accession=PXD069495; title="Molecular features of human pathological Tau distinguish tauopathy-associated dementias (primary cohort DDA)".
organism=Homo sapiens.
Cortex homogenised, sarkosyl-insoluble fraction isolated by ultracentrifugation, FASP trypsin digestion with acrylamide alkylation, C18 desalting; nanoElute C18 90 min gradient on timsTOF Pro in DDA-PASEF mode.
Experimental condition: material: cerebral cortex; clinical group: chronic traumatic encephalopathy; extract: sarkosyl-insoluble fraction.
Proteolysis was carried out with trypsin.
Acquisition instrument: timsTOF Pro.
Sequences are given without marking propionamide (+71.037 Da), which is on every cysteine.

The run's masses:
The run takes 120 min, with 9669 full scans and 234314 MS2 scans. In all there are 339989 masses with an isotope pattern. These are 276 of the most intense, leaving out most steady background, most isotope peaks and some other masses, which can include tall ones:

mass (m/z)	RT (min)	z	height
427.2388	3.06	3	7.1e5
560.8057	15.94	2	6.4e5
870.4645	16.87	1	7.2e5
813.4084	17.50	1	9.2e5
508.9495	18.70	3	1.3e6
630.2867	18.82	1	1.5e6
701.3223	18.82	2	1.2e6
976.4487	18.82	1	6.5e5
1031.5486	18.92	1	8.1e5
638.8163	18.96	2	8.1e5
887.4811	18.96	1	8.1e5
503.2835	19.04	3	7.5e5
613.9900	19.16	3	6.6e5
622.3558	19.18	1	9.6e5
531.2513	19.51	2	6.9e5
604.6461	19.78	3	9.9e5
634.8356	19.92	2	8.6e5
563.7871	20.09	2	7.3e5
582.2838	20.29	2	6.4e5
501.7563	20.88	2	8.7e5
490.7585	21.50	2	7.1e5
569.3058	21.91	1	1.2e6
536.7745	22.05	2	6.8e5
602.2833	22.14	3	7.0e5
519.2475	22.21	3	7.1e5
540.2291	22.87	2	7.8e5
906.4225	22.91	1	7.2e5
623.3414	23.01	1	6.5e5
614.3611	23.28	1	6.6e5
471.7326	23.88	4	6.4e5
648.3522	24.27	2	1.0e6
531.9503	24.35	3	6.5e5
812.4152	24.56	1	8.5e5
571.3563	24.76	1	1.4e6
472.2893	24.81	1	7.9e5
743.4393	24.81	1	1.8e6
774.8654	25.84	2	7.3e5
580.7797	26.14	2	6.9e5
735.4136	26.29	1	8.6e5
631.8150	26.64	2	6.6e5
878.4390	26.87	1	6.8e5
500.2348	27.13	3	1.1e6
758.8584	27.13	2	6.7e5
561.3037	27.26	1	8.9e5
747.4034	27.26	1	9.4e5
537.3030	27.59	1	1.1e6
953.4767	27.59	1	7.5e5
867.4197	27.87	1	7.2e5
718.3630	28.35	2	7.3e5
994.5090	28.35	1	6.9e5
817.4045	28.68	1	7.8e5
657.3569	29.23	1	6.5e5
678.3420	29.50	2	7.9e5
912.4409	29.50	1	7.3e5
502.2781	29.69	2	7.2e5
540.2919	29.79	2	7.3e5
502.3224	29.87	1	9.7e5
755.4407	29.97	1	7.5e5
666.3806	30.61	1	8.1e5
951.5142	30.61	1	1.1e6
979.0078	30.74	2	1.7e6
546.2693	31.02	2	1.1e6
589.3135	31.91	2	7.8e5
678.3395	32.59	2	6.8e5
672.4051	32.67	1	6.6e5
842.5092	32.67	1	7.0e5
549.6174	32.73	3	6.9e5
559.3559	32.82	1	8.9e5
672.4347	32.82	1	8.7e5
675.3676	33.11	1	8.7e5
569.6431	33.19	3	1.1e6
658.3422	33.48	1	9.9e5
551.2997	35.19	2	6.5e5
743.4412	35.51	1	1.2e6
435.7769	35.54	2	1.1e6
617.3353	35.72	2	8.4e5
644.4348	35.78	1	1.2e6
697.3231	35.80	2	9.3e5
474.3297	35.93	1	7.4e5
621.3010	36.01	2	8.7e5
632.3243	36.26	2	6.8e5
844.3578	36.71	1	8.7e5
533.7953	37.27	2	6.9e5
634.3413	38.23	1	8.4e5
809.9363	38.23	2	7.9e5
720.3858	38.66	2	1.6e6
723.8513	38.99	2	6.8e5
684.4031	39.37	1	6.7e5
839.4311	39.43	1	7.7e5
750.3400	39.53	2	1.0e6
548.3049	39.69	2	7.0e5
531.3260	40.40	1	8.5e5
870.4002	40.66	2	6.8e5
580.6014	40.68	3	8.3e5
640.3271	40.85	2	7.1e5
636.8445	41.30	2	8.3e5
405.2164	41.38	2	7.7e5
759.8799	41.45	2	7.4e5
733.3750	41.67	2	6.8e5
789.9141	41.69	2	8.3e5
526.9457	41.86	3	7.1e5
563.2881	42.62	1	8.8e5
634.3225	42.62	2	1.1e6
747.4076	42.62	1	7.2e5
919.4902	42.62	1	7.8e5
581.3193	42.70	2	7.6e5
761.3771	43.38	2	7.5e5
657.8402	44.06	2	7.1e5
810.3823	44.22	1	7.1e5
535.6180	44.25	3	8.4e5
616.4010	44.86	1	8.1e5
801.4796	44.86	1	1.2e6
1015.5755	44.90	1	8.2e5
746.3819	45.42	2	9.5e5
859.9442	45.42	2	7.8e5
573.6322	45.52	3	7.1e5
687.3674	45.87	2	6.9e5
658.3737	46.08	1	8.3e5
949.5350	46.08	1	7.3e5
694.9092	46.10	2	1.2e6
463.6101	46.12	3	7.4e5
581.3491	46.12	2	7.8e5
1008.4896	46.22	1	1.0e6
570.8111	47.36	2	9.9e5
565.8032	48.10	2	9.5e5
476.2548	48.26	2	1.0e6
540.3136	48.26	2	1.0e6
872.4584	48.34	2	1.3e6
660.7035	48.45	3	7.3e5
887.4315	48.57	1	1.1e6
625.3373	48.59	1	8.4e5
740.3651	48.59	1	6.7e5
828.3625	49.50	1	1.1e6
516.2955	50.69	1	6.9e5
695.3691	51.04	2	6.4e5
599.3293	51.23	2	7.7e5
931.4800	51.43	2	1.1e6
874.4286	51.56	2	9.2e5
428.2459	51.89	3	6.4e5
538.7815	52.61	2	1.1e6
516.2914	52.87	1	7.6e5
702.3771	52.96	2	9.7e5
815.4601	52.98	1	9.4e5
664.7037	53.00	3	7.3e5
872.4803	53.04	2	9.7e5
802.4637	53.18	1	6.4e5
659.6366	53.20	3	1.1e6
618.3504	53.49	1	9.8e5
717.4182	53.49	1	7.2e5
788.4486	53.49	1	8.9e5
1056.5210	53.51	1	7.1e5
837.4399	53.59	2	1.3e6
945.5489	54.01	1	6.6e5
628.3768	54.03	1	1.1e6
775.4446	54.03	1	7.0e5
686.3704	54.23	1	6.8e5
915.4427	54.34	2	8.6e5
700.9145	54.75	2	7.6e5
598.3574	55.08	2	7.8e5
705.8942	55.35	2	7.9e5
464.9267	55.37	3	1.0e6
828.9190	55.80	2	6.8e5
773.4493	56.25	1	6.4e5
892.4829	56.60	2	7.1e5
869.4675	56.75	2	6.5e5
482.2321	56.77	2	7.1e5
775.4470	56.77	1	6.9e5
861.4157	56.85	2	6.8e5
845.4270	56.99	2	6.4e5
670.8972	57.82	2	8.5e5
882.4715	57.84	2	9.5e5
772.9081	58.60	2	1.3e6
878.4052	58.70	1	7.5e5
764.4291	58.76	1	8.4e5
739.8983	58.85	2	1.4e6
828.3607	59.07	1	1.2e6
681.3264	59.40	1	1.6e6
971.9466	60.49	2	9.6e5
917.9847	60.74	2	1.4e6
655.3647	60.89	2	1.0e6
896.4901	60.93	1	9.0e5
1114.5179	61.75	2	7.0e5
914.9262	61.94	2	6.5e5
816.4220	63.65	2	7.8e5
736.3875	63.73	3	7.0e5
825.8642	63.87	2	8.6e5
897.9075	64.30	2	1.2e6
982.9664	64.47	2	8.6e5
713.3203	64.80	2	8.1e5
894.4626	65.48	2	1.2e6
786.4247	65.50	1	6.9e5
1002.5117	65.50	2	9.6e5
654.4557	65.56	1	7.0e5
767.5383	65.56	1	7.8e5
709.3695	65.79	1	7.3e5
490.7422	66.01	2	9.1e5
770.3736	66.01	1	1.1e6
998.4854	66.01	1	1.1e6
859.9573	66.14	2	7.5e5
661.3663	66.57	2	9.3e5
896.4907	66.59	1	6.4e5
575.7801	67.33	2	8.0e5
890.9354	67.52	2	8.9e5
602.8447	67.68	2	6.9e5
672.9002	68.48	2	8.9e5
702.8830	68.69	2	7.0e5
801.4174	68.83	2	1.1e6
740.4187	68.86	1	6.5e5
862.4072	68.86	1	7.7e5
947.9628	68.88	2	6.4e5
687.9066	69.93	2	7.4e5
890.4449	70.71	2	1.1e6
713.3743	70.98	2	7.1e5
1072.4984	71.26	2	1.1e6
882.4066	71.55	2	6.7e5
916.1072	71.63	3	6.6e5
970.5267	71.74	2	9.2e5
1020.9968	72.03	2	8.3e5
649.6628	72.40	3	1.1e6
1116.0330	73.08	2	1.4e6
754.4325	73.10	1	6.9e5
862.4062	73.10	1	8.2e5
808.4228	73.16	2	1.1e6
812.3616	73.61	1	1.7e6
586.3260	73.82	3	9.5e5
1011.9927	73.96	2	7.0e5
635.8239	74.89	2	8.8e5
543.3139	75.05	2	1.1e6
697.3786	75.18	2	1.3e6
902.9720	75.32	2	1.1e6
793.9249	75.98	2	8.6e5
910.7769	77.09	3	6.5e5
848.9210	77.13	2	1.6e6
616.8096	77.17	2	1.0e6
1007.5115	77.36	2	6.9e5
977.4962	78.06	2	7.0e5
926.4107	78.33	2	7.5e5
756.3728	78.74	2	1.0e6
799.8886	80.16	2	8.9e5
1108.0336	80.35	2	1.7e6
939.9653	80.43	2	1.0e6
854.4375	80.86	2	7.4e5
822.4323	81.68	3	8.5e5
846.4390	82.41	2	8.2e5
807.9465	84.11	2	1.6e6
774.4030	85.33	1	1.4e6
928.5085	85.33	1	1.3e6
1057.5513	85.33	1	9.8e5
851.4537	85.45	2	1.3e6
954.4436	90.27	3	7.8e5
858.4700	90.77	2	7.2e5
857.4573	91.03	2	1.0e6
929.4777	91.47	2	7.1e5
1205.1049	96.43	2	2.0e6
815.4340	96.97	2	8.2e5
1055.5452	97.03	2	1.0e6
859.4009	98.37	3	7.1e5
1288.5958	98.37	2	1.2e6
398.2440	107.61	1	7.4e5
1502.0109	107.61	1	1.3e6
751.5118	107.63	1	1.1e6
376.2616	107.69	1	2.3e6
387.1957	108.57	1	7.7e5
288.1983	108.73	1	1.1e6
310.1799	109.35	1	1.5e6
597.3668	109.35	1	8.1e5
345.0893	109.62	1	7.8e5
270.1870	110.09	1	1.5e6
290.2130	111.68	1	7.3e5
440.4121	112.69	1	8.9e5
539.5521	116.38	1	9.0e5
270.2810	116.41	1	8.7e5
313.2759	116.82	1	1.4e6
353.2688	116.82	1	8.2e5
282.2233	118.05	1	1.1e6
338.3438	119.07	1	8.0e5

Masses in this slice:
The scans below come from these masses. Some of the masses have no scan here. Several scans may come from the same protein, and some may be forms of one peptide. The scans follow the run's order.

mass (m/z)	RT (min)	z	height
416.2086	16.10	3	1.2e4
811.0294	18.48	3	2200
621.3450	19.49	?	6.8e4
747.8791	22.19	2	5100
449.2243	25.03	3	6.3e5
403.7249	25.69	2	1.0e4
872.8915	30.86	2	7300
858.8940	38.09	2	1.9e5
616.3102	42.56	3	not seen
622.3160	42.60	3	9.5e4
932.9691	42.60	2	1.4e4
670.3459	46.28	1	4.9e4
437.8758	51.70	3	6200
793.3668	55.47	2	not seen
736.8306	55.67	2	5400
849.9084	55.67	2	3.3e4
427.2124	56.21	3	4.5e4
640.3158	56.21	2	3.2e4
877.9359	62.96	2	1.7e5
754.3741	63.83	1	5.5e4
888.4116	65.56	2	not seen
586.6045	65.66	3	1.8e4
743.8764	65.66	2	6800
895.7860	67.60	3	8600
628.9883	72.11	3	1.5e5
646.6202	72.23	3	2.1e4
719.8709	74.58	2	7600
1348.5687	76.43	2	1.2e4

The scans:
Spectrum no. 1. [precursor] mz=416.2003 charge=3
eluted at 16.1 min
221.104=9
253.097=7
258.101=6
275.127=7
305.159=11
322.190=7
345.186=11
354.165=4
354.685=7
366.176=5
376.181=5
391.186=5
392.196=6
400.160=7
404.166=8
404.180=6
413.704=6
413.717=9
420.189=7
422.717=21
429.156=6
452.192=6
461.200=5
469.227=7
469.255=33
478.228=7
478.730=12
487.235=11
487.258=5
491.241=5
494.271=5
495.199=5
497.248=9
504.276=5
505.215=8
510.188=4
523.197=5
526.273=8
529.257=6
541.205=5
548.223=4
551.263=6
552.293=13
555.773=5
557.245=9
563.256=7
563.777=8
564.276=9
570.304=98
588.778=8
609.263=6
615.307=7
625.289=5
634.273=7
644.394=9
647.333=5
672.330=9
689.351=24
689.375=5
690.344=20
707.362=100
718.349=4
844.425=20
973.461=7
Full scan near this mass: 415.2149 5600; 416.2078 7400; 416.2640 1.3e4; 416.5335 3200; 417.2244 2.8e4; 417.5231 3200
Annotated peaks: y2 322.190, y3 469.255, y4 570.304, y5 707.362, y6 844.425, y6(2+) 422.717, y7 973.461, y7(2+) 487.235, y2-NH3 305.159, y4-H2O 552.293, y5-H2O 689.351, y5-NH3 690.344, y5-H2O(2+) 345.186, y6-H2O(2+) 413.704, y7-H2O(2+) 478.228, y7-NH3(2+) 478.730, internal HH 275.127, internal VEH 366.176, internal EHH 404.166, internal EHHT 505.215
Assignment: CVEHHTFFR 0.99
Source protein: Band 4.1-like protein 3 (EPB41L3, Q9Y2J2) (or a close relative)

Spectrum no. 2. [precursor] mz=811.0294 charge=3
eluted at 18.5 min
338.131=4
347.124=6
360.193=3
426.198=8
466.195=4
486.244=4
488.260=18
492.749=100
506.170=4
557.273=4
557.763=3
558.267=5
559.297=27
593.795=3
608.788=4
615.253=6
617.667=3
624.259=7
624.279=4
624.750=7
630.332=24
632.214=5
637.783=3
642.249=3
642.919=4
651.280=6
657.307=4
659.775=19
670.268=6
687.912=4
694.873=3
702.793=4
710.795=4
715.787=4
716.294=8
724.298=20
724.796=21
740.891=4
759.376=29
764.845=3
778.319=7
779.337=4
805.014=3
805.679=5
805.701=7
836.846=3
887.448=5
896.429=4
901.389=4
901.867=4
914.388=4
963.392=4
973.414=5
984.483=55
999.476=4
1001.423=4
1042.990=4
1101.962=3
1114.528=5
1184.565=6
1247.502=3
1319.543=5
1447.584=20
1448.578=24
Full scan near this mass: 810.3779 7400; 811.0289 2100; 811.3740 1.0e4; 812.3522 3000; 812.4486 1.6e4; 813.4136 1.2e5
Annotated peaks: y3 360.193, y5 488.260, y6 559.297, y7 630.332, y8 759.376, y9 887.448, y10 984.483, y10(2+) 492.749, y11(2+) 557.273, y12 1184.565, y13(2+) 657.307, y19(2+) 999.476, y20(2+) 1042.990, b4 347.124, b8 778.319, b12 1247.502, b12(2+) 624.259, b13(2+) 659.775, b14 1447.584, b14(2+) 724.298, b16(2+) 836.846, b17(2+) 901.389, b7-H2O 632.214, b12-H2O(2+) 615.253, b14-NH3(2+) 715.787, b19-H2O(2+) 963.392, prec-H2O(3+) 805.014, internal AEPQ 426.198, internal PDQEAE 670.268, b14(2+)+i 724.796, b14+i 1448.578
Assignment: SGSDSESKPDQEAEPQEAAGAQGR 0.99
Source protein: Band 4.1-like protein 3 (EPB41L3, Q9Y2J2)

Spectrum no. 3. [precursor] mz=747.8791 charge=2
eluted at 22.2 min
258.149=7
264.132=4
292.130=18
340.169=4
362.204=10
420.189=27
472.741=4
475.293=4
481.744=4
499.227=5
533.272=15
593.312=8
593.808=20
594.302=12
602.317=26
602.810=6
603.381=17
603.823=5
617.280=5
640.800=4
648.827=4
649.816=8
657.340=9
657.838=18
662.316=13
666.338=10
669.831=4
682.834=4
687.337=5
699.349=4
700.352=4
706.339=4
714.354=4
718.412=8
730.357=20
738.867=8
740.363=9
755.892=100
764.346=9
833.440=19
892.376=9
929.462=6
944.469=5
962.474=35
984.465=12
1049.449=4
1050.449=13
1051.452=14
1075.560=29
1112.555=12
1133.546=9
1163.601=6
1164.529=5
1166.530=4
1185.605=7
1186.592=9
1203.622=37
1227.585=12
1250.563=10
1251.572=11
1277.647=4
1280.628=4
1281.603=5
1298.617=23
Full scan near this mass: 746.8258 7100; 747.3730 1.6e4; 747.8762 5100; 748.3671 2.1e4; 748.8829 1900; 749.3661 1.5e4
Annotated peaks: y3 362.204, y4 475.293, y5 603.381, y6 718.412, y7 833.440, y8 962.474, y8(2+) 481.744, y9 1075.560, y10 1203.622, y10(2+) 602.317, y11(2+) 666.338, b2 292.130, b3 420.189, b4 533.272, b5 662.316, b7 892.376, b9 1133.546, y2-NH3 258.149, y8-H2O 944.469, y8-H2O(2+) 472.741, y10-H2O 1185.605, y10-NH3 1186.592, y10-H2O(2+) 593.312, y10-NH3(2+) 593.808, y11-H2O(2+) 657.340, y11-NH3(2+) 657.838, a2 264.132, prec-H2O(2+) 738.867
Assignment: YQQLEDDKLSQK 0.99
Source protein: Band 4.1-like protein 3 (EPB41L3, Q9Y2J2)

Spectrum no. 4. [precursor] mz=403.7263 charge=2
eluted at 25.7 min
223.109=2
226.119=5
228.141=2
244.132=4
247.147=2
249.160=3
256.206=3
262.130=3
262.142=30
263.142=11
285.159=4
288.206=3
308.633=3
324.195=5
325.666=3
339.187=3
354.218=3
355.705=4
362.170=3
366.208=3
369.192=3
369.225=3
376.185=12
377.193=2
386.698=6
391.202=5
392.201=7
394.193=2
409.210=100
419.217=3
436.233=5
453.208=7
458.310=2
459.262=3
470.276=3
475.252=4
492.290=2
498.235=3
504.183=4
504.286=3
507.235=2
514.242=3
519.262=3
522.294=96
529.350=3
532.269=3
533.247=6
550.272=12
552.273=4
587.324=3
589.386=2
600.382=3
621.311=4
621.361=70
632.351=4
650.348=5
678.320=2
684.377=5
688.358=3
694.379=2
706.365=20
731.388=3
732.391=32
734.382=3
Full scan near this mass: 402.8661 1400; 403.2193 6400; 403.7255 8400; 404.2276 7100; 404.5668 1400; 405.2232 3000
Annotated peaks: y2 262.142, y3 409.210, y4 522.294, y5 621.361, b3 285.159, y2-H2O 244.132, y3-H2O 391.202, y4-H2O 504.286, y6-NH3 732.391, y6-H2O(2+) 366.208
Assignment: GQVLFDK 0.60
Source protein: Band 4.1-like protein 3 (EPB41L3, Q9Y2J2) (or a close relative), if the peptide is right

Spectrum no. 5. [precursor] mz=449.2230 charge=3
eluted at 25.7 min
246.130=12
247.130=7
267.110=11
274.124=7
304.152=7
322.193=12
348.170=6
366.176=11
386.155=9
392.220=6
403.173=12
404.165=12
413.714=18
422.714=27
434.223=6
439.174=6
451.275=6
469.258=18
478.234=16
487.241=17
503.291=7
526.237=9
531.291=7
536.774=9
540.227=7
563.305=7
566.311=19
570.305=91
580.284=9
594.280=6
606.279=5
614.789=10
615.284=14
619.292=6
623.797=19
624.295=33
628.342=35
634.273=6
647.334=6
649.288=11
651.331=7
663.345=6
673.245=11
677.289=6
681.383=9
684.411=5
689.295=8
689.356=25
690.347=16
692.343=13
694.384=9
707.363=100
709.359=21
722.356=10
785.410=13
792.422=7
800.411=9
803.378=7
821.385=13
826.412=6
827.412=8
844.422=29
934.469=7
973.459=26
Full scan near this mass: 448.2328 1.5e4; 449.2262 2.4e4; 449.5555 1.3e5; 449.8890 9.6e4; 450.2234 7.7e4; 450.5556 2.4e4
Compared with scan 1, the neutral mass is about 99.07 Da heavier. The peaks in common include scan 1's y2, y3, y4, y5, y6, y6(2+), y7 and y7(2+).
Annotated peaks: y2 322.193, y3 469.258, y4 570.305, y5 707.363, y6 844.422, y6(2+) 422.714, y7 973.459, y7(2+) 487.241, y8(2+) 536.774, y9(2+) 623.797, b2 274.124, y5-H2O 689.356, y5-NH3 690.347, y6-H2O 826.412, y6-H2O(2+) 413.714, y7-H2O(2+) 478.234, y9-H2O(2+) 614.789, y9-NH3(2+) 615.284, a2 246.130, internal EH 267.110, internal VEH-H2O 348.170, internal VEH 366.176, internal CVEH 540.227
Assignment: VCVEHHTFFR 0.99
Source protein: Band 4.1-like protein 3 (EPB41L3, Q9Y2J2) (or a close relative)

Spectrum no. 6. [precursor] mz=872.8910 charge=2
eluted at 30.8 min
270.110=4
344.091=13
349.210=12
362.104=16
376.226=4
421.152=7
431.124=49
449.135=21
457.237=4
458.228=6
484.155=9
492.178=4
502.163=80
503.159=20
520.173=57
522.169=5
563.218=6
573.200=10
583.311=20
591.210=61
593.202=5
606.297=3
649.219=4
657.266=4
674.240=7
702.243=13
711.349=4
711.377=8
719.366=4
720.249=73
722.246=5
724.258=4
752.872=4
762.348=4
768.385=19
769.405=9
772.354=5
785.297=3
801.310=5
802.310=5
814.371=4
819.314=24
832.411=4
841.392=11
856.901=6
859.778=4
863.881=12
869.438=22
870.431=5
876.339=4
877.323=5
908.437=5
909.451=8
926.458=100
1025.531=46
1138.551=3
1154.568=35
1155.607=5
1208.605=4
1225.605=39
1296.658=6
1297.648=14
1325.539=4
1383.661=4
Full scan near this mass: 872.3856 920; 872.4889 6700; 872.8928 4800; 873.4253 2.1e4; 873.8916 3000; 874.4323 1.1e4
Annotated peaks: y3 349.210, y5 583.311, y6 711.377, y7 768.385, y8 869.438, y9 926.458, y10 1025.531, y11 1154.568, y12 1225.605, y13 1296.658, y14 1383.661, b3 362.104, b4 449.135, b5 520.173, b6 591.210, b7 720.249, b8 819.314, b9 876.339, b13 1325.539, y9-H2O 908.437, b3-H2O 344.091, b4-H2O 431.124, b5-H2O 502.163, b6-H2O 573.200, b7-H2O 702.243, b8-H2O 801.310, a5 492.178, a6 563.218, prec-H2O(2+) 863.881
Assignment: [+27.9949]-DSMSAAEVGTGQYATTK 0.85
Source protein: a variant or close relative of Band 4.1-like protein 3 (EPB41L3, Q9Y2J2)

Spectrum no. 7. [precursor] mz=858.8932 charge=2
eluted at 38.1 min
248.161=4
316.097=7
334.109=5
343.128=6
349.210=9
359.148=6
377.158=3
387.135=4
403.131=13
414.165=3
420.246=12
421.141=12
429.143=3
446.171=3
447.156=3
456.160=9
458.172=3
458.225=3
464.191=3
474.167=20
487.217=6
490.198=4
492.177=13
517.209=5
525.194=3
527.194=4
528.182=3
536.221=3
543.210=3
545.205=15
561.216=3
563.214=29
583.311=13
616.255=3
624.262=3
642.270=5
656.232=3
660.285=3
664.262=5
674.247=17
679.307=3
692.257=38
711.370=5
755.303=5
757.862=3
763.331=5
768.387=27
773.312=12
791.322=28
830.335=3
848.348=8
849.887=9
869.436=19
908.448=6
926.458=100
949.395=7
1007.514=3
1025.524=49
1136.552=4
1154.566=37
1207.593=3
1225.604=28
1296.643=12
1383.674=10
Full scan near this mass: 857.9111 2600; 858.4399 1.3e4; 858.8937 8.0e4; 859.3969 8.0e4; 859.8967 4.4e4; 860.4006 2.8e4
Compared with scan 6, the neutral mass is about 28.00 Da lighter. Shared peaks include that scan's y7, y8, y9, y10, y11, y12, y13 and y14. Moved by the same mass: scan 6's b3 to 334.109, b4 to 421.141, b5 to 492.177, b6 to 563.214, b7 to 692.257.
Annotated peaks: y2 248.161, y3 349.210, y4 420.246, y5 583.311, y6 711.370, y7 768.387, y8 869.436, y9 926.458, y10 1025.524, y11 1154.566, y12 1225.604, y13 1296.643, y14 1383.674, y15(2+) 757.862, b3 334.109, b4 421.141, b5 492.177, b6 563.214, b7 692.257, b8 791.322, b9 848.348, b10 949.395, y9-H2O 908.448, y10-H2O 1007.514, y11-H2O 1136.552, y12-H2O 1207.593, b3-H2O 316.097, b4-H2O 403.131, b5-H2O 474.167, b6-H2O 545.205, b7-H2O 674.247, b8-H2O 773.312, b9-H2O 830.335, a7 664.262, a8 763.331, prec-H2O(2+) 849.887
Assignment: DSMSAAEVGTGQYATTK 0.99
Source protein: a variant or close relative of Band 4.1-like protein 3 (EPB41L3, Q9Y2J2)

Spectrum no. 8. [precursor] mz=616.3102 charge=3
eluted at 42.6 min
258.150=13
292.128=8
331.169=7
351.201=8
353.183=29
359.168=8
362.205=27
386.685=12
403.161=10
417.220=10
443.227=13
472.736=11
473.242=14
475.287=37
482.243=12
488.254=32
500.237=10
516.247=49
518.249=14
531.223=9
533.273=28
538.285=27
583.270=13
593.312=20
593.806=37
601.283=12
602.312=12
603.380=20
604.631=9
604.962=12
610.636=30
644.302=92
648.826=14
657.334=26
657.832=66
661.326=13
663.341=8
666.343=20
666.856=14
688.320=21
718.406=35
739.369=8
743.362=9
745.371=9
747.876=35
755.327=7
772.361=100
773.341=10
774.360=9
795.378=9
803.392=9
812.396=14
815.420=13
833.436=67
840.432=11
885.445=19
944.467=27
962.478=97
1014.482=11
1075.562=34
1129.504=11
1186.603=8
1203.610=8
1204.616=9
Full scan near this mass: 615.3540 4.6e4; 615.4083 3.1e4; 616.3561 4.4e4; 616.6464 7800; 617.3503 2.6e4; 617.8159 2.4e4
Relative to scan 3, this peptide measures about 352.17 Da heavier. The peaks in common include that scan's y5, y6, y7, y8, y9, y10, y10(2+) and y11(2+). Shifted by that mass: that scan's b2 to 644.302 (b5 here), b3 to 772.361 (b6 here), b4 to 885.445 (b7 here), b5 to 1014.482 (b8 here).
Annotated peaks: y3 362.205, y4 475.287, y5 603.380, y6 718.406, y7 833.436, y7(2+) 417.220, y8 962.478, y9 1075.562, y9(2+) 538.285, y10 1203.610, y10(2+) 602.312, y11(2+) 666.343, y12(2+) 747.876, y13(2+) 803.392, b3 353.183, b4 516.247, b5 644.302, b6 772.361, b7 885.445, b8 1014.482, b9 1129.504, b12(2+) 743.362, y7-H2O 815.420, y8-H2O 944.467, y8-H2O(2+) 472.736, y10-NH3 1186.603, y10-H2O(2+) 593.312, y10-NH3(2+) 593.806, y11-H2O(2+) 657.334, y11-NH3(2+) 657.832, y12-NH3(2+) 739.369, b6-NH3 755.327, prec-NH3(3+) 610.636, internal YQ 292.128, internal E[-18.0106]YQ 403.161, internal E[-18.0106]YQQ 531.223, internal YQQL 533.273, y10+i 1204.616
Assignment: QLE[-18.0106]YQQLEDDKLSQK 0.85
Source protein: Band 4.1-like protein 3 (EPB41L3, Q9Y2J2)

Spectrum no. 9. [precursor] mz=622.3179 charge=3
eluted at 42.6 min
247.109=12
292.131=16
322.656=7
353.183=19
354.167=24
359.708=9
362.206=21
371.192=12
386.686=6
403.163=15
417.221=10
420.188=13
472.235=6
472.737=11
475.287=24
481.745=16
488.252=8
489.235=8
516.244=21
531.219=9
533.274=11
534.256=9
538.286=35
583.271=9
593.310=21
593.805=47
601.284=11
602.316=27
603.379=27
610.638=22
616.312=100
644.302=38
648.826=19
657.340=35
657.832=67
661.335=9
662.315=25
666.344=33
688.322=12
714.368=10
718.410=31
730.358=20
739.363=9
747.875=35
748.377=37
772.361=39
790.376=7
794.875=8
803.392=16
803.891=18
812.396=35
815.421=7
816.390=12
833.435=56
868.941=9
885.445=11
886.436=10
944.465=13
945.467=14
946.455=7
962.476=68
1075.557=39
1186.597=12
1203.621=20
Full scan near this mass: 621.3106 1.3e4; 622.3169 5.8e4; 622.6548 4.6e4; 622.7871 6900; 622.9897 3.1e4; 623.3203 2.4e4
Against scan 8, the neutral mass is about 18.02 Da heavier. Shared peaks include scan 8's y7(2+), y8, y9, y9(2+), y10, y10(2+), y11(2+) and y12(2+). Shifted by that mass, divided by the ion's charge: that scan's b4 to 534.256, b5 to 662.315, b6 to 790.376, y13(2+) to 812.396.
Annotated peaks: y3 362.206, y4 475.287, y5 603.379, y6 718.410, y6(2+) 359.708, y7 833.435, y7(2+) 417.221, y8 962.476, y8(2+) 481.745, y9 1075.557, y9(2+) 538.286, y10 1203.621, y10(2+) 602.316, y11(2+) 666.344, y12(2+) 747.875, y13(2+) 812.396, y14(2+) 868.941, b3 371.192, b4 534.256, b5 662.315, b6 790.376, y7-H2O 815.421, y8-H2O 944.465, y8-H2O(2+) 472.737, y10-NH3 1186.597, y10-H2O(2+) 593.310, y10-NH3(2+) 593.805, y11-H2O(2+) 657.340, y11-NH3(2+) 657.832, y12-NH3(2+) 739.363, y13-H2O(2+) 803.392, y13-NH3(2+) 803.891, b3-H2O 353.183, b3-NH3 354.167, b4-H2O 516.244, b5-H2O 644.302, b6-H2O 772.361, b7-H2O 885.445, b7-NH3 886.436, prec-H2O(3+) 616.312, internal YQ 292.131, internal YQQ 420.188, internal YQQL 533.274, y12(2+)+i 748.377, y8-H2O+i 945.467
Assignment: QLEYQQLEDDKLSQK 0.99
Source protein: Band 4.1-like protein 3 (EPB41L3, Q9Y2J2)

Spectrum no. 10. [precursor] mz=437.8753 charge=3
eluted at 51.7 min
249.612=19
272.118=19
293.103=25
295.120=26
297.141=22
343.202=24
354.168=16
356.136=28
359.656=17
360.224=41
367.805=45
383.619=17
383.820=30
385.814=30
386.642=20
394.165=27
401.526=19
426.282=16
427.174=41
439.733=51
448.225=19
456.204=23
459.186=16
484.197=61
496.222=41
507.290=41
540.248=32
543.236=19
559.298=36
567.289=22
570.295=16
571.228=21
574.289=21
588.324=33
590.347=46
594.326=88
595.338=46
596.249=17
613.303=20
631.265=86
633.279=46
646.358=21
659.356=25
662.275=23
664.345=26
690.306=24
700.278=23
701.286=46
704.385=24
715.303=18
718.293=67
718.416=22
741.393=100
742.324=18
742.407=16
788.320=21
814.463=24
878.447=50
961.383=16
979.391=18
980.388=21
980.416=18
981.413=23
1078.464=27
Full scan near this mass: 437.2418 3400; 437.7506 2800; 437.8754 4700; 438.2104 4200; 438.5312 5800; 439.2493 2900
Annotated peaks: y3 360.224, y4 507.290, y5 594.326, y6 741.393, y7 878.447, y7(2+) 439.733, b5 571.228, b6 718.293, b6(2+) 359.656, y3-NH3 343.202, y8-NH3(2+) 540.248, b6-H2O 700.278, b7-H2O(2+) 394.165, internal AW[+31.9898]H 427.174, internal GAW[+31.9898]H 484.197, internal FSFN 496.222
Assignment: SGAW[+31.9898]HFSFNVK 0.85
Source protein: Band 4.1-like protein 3 (EPB41L3, Q9Y2J2)

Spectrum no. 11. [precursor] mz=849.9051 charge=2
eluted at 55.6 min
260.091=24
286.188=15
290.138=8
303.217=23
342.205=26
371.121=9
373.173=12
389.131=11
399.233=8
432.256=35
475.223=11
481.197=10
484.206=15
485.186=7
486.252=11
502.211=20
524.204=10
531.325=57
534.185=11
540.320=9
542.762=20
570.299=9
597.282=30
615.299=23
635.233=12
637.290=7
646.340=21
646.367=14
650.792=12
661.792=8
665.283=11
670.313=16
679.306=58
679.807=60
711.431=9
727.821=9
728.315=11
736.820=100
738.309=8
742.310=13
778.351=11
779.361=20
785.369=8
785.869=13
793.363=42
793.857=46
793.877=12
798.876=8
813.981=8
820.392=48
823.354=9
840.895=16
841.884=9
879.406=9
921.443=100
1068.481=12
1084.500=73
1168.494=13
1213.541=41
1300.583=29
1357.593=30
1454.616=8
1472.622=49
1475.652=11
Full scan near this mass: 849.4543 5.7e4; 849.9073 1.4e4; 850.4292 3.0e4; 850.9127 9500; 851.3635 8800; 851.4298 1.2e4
Annotated peaks: y2 303.217, y3 432.256, y4 531.325, y5 646.340, y6 820.392, y7 921.443, y8 1084.500, y8(2+) 542.762, y9 1213.541, y10 1300.583, y10(2+) 650.792, y11 1357.593, y11(2+) 679.306, y12 1472.622, y12(2+) 736.820, y13(2+) 793.363, b3 342.205, b5 486.252, b6 615.299, b7 778.351, b8 879.406, b10 1168.494, y2-NH3 286.188, y11-H2O(2+) 670.313, y12-H2O 1454.616, y12-H2O(2+) 727.821, y12-NH3(2+) 728.315, b6-H2O 597.282, prec-H2O(2+) 840.895, internal LDGS 373.173, internal DGSE 389.131, y11(2+)+i 679.807
Assignment: LLDGSEYTCDVEKR 0.99
Source protein: Band 4.1-like protein 3 (EPB41L3, Q9Y2J2)

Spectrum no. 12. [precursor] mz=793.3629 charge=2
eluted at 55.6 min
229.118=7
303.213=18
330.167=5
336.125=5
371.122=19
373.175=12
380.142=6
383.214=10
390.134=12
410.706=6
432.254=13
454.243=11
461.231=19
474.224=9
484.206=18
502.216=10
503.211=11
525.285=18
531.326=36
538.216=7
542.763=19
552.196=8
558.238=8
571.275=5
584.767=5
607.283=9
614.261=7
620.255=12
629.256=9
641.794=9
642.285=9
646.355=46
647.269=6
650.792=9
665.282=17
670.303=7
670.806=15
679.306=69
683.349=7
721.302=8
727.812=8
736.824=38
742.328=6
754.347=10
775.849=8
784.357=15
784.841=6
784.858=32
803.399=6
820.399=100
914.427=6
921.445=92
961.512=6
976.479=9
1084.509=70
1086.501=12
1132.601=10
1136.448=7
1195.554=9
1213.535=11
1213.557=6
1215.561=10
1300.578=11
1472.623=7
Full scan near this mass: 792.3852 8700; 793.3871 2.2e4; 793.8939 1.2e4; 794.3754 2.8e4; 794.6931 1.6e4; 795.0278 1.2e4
Relative to scan 11, this peptide measures about 113.08 Da lighter. Shared peaks include that scan's y8, y8(2+), y9, y10, y10(2+), y11(2+), y12 and y12(2+). Moved by the same mass: scan 11's b3 to 229.118 (b2 here), b5 to 373.175 (b4 here), b6 to 502.216 (b5 here), b7 to 665.282 (b6 here).
Annotated peaks: y2 303.213, y3 432.254, y4 531.326, y5 646.355, y6 820.399, y6(2+) 410.706, y7 921.445, y7(2+) 461.231, y8 1084.509, y8(2+) 542.763, y9 1213.557, y9(2+) 607.283, y10 1300.578, y10(2+) 650.792, y11(2+) 679.306, y12 1472.623, y12(2+) 736.824, b2 229.118, b4 373.175, b5 502.216, b6 665.282, y9-H2O 1195.554, y10-H2O(2+) 641.794, y10-NH3(2+) 642.285, y11-H2O(2+) 670.303, y12-H2O(2+) 727.812, b5-H2O 484.206, b6-H2O 647.269, b10-H2O 1136.448, prec-H2O(2+) 784.357, prec-NH3(2+) 784.841
Assignment: LDGSEYTCDVEKR 0.99
Source protein: Band 4.1-like protein 3 (EPB41L3, Q9Y2J2)

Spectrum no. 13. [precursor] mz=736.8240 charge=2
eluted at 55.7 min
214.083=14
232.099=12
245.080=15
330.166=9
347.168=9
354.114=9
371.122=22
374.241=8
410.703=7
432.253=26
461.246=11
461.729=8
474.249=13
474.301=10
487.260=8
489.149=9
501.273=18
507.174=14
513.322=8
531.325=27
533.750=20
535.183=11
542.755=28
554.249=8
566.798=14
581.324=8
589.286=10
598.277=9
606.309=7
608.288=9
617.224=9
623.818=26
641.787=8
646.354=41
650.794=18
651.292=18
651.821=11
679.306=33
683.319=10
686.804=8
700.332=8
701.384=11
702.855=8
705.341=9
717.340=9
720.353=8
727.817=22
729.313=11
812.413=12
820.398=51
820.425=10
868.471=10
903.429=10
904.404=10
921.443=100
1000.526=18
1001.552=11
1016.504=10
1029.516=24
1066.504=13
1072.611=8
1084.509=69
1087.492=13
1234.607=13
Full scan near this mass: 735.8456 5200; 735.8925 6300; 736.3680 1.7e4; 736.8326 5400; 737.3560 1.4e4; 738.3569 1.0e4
Compared with scan 12, the neutral mass is about 113.08 Da lighter. The peaks in common include that scan's y5, y6, y6(2+), y7, y8, y8(2+), y10(2+) and y11(2+).
Annotated peaks: y3 432.253, y4 531.325, y5 646.354, y6 820.398, y6(2+) 410.703, y7 921.443, y8 1084.509, y8(2+) 542.755, y10(2+) 650.794, y11(2+) 679.306, y7-H2O 903.429, y8-H2O 1066.504, y8-H2O(2+) 533.750, y9-H2O(2+) 598.277, y10-H2O(2+) 641.787, b4-H2O 371.122, prec-H2O(2+) 727.817, y10(2+)+i 651.292
Assignment: DGSEYTCDVEKR 0.99
Source protein: Band 4.1-like protein 3 (EPB41L3, Q9Y2J2)

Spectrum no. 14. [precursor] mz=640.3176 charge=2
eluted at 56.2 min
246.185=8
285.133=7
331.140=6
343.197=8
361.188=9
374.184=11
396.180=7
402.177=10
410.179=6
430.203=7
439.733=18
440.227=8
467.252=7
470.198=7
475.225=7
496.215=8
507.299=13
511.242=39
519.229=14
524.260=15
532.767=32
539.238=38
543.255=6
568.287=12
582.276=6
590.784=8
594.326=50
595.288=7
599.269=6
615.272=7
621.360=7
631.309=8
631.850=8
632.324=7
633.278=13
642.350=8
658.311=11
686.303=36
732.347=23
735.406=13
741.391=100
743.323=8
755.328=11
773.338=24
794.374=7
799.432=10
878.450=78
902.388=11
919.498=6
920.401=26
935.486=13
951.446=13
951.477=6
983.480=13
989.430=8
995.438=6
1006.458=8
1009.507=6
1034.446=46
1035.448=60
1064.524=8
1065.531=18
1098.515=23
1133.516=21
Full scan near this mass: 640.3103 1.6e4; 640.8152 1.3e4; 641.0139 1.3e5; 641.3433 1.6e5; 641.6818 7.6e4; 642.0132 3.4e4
Compared with scan 10, this peptide measures about 31.98 Da lighter. Recurring here: that scan's y4, y5, y6, y7 and y7(2+). Moved by the same mass: scan 10's b5 to 539.238, b6 to 686.303.
Annotated peaks: y2 246.185, y4 507.299, y5 594.326, y6 741.391, y7 878.450, y7(2+) 439.733, y8 1064.524, y8(2+) 532.767, y9(2+) 568.287, b4 402.177, b5 539.238, b6 686.303, b7 773.338, b8 920.401, b9 1034.446, b10 1133.516, y3-NH3 343.197, y8-NH3(2+) 524.260, b7-H2O 755.328, b8-H2O 902.388, a4 374.184, a5 511.242, a6 658.311, a9 1006.458, prec-H2O(2+) 631.309, internal HF 285.133, internal FNV 361.188, internal FSFN 496.215, b9+i 1035.448
Assignment: SGAWHFSFNVK 0.99
Source protein: Band 4.1-like protein 3 (EPB41L3, Q9Y2J2)

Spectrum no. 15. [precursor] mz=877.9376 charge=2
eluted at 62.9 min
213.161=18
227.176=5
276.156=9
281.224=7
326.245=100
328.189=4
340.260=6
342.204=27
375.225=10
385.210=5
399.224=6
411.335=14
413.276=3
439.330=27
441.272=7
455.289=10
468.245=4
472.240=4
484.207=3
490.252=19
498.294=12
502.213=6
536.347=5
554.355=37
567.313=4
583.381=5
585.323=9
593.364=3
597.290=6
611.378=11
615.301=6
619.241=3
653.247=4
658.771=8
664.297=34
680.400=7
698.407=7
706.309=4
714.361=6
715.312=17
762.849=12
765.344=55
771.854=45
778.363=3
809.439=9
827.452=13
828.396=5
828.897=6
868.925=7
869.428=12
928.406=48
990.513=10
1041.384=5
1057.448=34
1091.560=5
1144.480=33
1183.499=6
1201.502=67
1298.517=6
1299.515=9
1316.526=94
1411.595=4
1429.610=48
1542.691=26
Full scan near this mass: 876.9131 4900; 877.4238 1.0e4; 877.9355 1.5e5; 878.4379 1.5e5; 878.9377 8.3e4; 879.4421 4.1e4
Annotated peaks: y2 276.156, y3 375.225, y4 490.252, y5 664.297, y6 765.344, y7 928.406, y8 1057.448, y9 1144.480, y10 1201.502, y11 1316.526, y11(2+) 658.771, y12 1429.610, y12(2+) 715.312, y13 1542.691, y13(2+) 771.854, y14(2+) 828.396, b2 213.161, b3 326.245, b4 439.330, b5 554.355, b6 611.378, b7 698.407, b8 827.452, b9 990.513, b10 1091.560, y4-H2O 472.240, y10-H2O 1183.499, y11-H2O 1298.517, y11-NH3 1299.515, y12-H2O 1411.595, y12-H2O(2+) 706.309, y13-H2O(2+) 762.849, b5-H2O 536.347, b6-H2O 593.364, b7-H2O 680.400, b8-H2O 809.439, a4 411.335, a6 583.381, prec-H2O(2+) 868.925, prec-NH3(2+) 869.428, internal IL 227.176, internal ILL 340.260, internal LLD 342.204, internal LLDG 399.224, internal ILLD 455.289, y14(2+)+i 828.897
Assignment: VILLDGSEYTCDVEK 0.99
Source protein: Band 4.1-like protein 3 (EPB41L3, Q9Y2J2)

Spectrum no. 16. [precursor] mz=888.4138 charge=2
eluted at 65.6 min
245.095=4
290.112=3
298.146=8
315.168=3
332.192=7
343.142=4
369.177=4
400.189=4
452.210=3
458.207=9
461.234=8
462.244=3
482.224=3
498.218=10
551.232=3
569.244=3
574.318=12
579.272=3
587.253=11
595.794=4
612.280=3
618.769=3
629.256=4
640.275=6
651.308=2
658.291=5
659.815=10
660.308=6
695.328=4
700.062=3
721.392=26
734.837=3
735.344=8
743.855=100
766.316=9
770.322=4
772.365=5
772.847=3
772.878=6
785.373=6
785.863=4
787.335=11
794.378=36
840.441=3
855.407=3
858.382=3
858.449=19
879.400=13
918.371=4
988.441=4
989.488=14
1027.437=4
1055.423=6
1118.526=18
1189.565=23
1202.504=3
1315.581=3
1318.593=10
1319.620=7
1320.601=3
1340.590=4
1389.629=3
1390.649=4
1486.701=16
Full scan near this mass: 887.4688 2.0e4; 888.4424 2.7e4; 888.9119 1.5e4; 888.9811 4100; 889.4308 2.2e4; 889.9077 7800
Annotated peaks: y3 332.192, y4 461.234, y5 574.318, y6 721.392, y7 858.449, y8 989.488, y9 1118.526, y10 1189.565, y11 1318.593, y11(2+) 659.815, y12 1389.629, y12(2+) 695.328, y13 1486.701, y13(2+) 743.855, y14(2+) 794.378, b3 290.112, b5 458.207, b6 587.253, b7 658.291, b8 787.335, b9 918.371, b10 1055.423, b11 1202.504, b12 1315.581, y3-NH3 315.168, y7-H2O 840.441, y11-NH3(2+) 651.308, y13-H2O(2+) 734.837, y13-NH3(2+) 735.344, y14-H2O(2+) 785.373, y14-NH3(2+) 785.863, b6-H2O 569.244, b7-H2O 640.275, a10 1027.437, prec-H2O(2+) 879.400, internal PAEA 369.177, internal PAEAE 498.218, internal PAEAEM 629.256
Assignment: GMTPAEAEMHFLENAK 0.99
Source protein: Band 4.1-like protein 3 (EPB41L3, Q9Y2J2)

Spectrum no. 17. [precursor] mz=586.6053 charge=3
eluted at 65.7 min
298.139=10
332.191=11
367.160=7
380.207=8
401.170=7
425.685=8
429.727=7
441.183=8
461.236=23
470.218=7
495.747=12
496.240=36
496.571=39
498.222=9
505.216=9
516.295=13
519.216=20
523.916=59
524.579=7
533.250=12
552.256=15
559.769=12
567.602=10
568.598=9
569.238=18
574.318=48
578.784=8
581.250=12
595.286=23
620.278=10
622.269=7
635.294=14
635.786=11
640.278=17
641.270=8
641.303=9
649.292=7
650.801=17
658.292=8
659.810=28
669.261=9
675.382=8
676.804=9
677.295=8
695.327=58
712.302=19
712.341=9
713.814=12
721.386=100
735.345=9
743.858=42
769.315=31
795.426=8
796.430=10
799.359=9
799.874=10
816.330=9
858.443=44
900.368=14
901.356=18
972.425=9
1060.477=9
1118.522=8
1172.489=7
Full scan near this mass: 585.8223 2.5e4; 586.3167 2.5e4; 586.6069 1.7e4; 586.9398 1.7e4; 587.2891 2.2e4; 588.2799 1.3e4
Against scan 16, this peptide measures about 18.02 Da lighter. The peaks in common include scan 16's y4, y5, y6, y7, y9, y11(2+), y12(2+) and y13(2+). Shifted by that mass: that scan's b6 to 569.238, b7 to 640.278, b8 to 769.315, b9 to 900.368.
Annotated peaks: y3 332.191, y4 461.236, y5 574.318, y6 721.386, y7 858.443, y7(2+) 429.727, y9 1118.522, y9(2+) 559.769, y10(2+) 595.286, y11(2+) 659.810, y12(2+) 695.327, y13(2+) 743.858, y13(3+) 496.240, y14(3+) 523.916, y15(3+) 567.602, b6 569.238, b7 640.278, b8 769.315, b9 900.368, b10(2+) 519.216, b12(2+) 649.292, b13(2+) 713.814, y11-H2O(2+) 650.801, y13-NH3(2+) 735.345, b7-H2O 622.269, internal PAE 298.139, internal AEAE 401.170, internal PAEAE 498.222, y13(3+)+i 496.571
Assignment: GMT[-18.0106]PAEAEMHFLENAK 0.85
Source protein: Band 4.1-like protein 3 (EPB41L3, Q9Y2J2)

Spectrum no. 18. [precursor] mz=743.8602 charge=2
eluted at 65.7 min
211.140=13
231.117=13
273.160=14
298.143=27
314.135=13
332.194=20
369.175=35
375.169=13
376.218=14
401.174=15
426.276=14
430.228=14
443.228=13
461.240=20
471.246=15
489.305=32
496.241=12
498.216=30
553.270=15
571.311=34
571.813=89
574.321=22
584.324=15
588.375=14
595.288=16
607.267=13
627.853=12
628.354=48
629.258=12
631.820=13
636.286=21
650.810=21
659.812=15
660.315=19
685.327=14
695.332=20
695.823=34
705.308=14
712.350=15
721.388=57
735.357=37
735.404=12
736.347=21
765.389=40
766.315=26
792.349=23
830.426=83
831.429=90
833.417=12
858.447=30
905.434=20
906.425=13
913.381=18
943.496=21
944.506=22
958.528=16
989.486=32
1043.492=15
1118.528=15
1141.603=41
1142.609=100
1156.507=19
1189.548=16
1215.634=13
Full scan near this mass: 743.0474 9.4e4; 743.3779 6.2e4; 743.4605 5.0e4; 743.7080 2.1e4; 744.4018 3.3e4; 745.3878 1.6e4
Against scan 16, this peptide measures about 289.11 Da lighter. The peaks in common include scan 16's y5, y6, y7, y8, y9, y10, y11(2+) and y12(2+). Shifted by that mass: scan 16's b6 to 298.143 (b3 here), b7 to 369.175 (b4 here), b8 to 498.216 (b5 here), b9 to 629.258 (b6 here), b10 to 766.315 (b7 here).
Annotated peaks: y3 332.194, y4 461.240, y5 574.321, y6 721.388, y7 858.447, y8 989.486, y9 1118.528, y10 1189.548, y10(2+) 595.288, y11(2+) 659.812, y12(2+) 695.332, b3 298.143, b4 369.175, b5 498.216, b6 629.258, b7 766.315, b8 913.381, y4-H2O 443.228, y11-H2O(2+) 650.810, y11(2+)+i 660.315
Assignment: PAEAEMHFLENAK 0.99
Source protein: Band 4.1-like protein 3 (EPB41L3, Q9Y2J2)

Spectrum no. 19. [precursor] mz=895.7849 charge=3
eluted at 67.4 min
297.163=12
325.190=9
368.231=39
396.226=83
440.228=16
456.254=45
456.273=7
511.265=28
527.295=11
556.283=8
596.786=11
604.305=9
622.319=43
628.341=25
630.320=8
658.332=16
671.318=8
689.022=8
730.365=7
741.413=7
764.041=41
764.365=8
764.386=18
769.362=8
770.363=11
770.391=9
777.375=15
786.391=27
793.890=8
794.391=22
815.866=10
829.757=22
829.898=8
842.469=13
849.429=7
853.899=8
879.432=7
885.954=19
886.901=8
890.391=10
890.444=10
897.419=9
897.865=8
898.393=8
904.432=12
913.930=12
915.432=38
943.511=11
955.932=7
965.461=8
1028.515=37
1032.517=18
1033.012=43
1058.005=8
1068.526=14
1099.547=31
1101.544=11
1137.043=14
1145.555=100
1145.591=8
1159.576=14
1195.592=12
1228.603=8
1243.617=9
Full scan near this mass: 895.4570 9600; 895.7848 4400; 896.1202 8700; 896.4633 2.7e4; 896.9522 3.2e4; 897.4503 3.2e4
Annotated peaks: y5 440.228, y6 511.265, y7 658.332, y8 786.391, y9 915.432, y10 1028.515, y11 1099.547, y19(2+) 1032.517, y21(2+) 1145.555, y23(2+) 1243.617, b5 396.226, b7 622.319, b15(2+) 793.890, b17(2+) 885.954, y8-NH3 769.362, y9-H2O 897.419, y9-NH3 898.393, y21-NH3(2+) 1137.043, b7-H2O 604.305, a5 368.231, internal GAPV 325.190
Assignment: AGAPVPEPPKEEQQQALEQFAAAAAH 0.90
Source protein: Band 4.1-like protein 3 (EPB41L3, Q9Y2J2)

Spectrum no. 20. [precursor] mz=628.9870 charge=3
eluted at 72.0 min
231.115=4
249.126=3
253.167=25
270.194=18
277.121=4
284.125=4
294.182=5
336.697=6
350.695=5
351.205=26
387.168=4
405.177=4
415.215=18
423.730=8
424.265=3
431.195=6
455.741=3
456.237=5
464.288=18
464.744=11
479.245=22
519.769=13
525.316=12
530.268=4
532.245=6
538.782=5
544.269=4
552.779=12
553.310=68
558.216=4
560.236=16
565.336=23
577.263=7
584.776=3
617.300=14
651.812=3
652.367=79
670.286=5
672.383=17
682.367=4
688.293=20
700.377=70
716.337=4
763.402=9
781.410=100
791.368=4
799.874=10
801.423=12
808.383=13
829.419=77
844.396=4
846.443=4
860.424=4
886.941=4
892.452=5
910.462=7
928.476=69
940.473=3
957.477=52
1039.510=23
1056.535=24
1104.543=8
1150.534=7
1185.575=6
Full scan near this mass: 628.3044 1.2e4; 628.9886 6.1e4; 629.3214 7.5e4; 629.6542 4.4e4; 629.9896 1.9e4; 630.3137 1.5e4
Annotated peaks: y2 294.182, y3 351.205, y4 464.288, y5 565.336, y6 652.367, y7 781.410, y8 928.476, y8(2+) 464.744, y9 1056.535, y10 1185.575, y14(2+) 808.383, b2 270.194, b4 424.265, b5 553.310, b6 700.377, b6(2+) 350.695, b7 829.419, b7(2+) 415.215, b8 957.477, b8(2+) 479.245, b9 1104.543, b9(2+) 552.779, b10(2+) 617.300, y7-H2O 763.402, y8-H2O 910.462, y8-H2O(2+) 455.741, y8-NH3(2+) 456.237, y9-NH3 1039.510, y9-H2O(2+) 519.769, y10-NH3(2+) 584.776, y14-NH3(2+) 799.874, b2-NH3 253.167, b6-H2O 682.367, b9-NH3(2+) 544.269, b11-H2O(2+) 651.812, a5 525.316, a6 672.383, a7 801.423, internal EF-CO 249.126, internal EF 277.121, internal PGE 284.125, internal FEQ-H2O 387.168, internal FEQ 405.177, internal PGEF 431.195, internal PGEFE 560.236, internal PGEFEQ 688.293
Assignment: IRPGEFEQFESTIGFK 0.99
Source protein: Band 4.1-like protein 3 (EPB41L3, Q9Y2J2)

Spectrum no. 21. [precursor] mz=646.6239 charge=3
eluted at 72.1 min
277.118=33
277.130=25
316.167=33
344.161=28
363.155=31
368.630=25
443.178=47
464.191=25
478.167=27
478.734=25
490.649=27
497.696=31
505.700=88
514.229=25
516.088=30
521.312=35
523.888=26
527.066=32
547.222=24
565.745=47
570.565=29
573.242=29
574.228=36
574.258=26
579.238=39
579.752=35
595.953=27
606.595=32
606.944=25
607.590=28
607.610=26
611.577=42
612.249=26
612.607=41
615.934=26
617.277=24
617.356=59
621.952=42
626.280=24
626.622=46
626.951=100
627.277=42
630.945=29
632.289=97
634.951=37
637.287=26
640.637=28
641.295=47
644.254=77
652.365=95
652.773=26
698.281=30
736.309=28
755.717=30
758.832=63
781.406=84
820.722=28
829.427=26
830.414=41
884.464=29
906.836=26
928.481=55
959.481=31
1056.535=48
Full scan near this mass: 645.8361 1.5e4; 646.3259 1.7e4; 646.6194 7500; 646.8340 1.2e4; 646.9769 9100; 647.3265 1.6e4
Annotated peaks: y6 652.365, y7 781.406, y8 928.481, y9 1056.535, b8(2+) 505.700, b9(2+) 579.238, b6-NH3(2+) 368.630
Assignment: IRPGEFEQFESTIGFK plus an iron(III) ion in place of three protons (+52.911 Da), site not determined 0.40
Source protein: Band 4.1-like protein 3 (EPB41L3, Q9Y2J2), if the peptide is right

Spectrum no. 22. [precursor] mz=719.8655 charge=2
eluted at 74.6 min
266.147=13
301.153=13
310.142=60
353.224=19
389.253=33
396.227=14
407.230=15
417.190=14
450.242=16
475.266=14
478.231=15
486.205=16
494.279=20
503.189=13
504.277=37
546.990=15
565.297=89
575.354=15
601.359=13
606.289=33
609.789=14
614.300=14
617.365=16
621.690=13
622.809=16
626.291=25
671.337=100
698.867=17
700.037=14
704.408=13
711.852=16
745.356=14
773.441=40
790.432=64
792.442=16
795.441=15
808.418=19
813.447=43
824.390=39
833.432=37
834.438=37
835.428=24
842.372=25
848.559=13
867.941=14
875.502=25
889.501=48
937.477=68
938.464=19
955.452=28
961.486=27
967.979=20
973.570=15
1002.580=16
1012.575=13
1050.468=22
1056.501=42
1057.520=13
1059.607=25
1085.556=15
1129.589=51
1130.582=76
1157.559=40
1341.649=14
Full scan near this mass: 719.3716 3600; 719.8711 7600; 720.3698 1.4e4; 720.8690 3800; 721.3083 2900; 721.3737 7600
Annotated peaks: y3 389.253, y4 504.277, y7 833.432, y8 961.486, y10 1129.589, y10(2+) 565.297, y11(2+) 622.809, y12 1341.649, y12(2+) 671.337, b3 310.142, b5 478.231, b6 606.289, b10 1050.468, y11-NH3(2+) 614.300, y7+i 834.438
Assignment: PPDPAQLSEDITR 0.99
Source protein: Band 4.1-like protein 3 (EPB41L3, Q9Y2J2)

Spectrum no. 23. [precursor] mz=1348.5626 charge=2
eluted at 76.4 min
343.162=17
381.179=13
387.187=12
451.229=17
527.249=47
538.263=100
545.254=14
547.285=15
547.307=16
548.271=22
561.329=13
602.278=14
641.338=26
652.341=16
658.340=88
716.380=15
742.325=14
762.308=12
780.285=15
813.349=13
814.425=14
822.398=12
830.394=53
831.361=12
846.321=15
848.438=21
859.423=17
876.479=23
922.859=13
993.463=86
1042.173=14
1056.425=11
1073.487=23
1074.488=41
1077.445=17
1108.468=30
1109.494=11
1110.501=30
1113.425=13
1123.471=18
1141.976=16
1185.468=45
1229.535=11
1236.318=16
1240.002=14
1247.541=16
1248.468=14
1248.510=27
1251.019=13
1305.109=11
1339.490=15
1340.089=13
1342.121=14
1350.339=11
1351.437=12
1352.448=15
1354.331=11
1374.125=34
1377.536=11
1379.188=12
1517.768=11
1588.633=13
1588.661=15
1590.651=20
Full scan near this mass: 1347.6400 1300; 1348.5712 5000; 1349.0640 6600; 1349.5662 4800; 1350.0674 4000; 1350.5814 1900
Annotated peaks: y3 451.229, y4 538.263, y6 814.425, y9 1073.487, y10 1247.541, y13 1588.661, y21(2+) 1248.510, b5 545.254, b6 658.340, b8 830.394, b9 993.463, b10 1108.468, y10-H2O 1229.535, y21-NH3(2+) 1240.002, b5-H2O 527.249, b8-NH3 813.349, internal SELG 387.187
Assignment: TVQSELGDYDPDECGSDYISEFR 0.99
Source protein: Band 4.1-like protein 3 (EPB41L3, Q9Y2J2)

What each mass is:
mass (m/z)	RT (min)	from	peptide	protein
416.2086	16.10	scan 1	CVEHHTFFR	EPB41L3 (or a close relative)
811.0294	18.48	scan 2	SGSDSESKPDQEAEPQEAAGAQGR	EPB41L3
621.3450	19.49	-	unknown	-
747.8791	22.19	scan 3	YQQLEDDKLSQK	EPB41L3
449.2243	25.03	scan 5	VCVEHHTFFR	EPB41L3 (or a close relative)
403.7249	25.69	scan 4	GQVLFDK (uncertain)	EPB41L3 (or a close relative), if the peptide is right
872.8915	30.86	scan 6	[+27.9949]-DSMSAAEVGTGQYATTK	a variant or close relative of EPB41L3
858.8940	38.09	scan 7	DSMSAAEVGTGQYATTK	a variant or close relative of EPB41L3
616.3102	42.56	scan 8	QLE[-18.0106]YQQLEDDKLSQK	EPB41L3
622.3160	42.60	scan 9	QLEYQQLEDDKLSQK	EPB41L3
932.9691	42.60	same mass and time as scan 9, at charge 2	QLEYQQLEDDKLSQK	EPB41L3
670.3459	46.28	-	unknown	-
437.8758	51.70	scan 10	SGAW[+31.9898]HFSFNVK	EPB41L3
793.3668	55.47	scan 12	LDGSEYTCDVEKR	EPB41L3
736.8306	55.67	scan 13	DGSEYTCDVEKR	EPB41L3
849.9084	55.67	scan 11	LLDGSEYTCDVEKR	EPB41L3
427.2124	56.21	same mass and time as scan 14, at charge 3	SGAWHFSFNVK	EPB41L3
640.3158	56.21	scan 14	SGAWHFSFNVK	EPB41L3
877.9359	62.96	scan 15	VILLDGSEYTCDVEK	EPB41L3
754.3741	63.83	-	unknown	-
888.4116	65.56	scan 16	GMTPAEAEMHFLENAK	EPB41L3
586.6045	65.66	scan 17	GMT[-18.0106]PAEAEMHFLENAK	EPB41L3
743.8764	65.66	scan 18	PAEAEMHFLENAK	EPB41L3
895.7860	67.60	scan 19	AGAPVPEPPKEEQQQALEQFAAAAAH	EPB41L3
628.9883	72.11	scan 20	IRPGEFEQFESTIGFK	EPB41L3
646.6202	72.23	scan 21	IRPGEFEQFESTIGFK plus an iron(III) ion in place of three protons (+52.911 Da), site not determined (only a guess)	EPB41L3, if the peptide is right
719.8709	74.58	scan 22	PPDPAQLSEDITR	EPB41L3
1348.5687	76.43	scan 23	TVQSELGDYDPDECGSDYISEFR	EPB41L3

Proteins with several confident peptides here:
- Scans 1, 2, 3, 5, 6, 7, 8, 9, 10, 11, 12, 13, 14, 15, 16, 17, 18, 19, 20, 22 and 23: 17 peptides of Band 4.1-like protein 3 (EPB41L3, Q9Y2J2) or of its close relatives. Scans 4 and 21 may belong here too.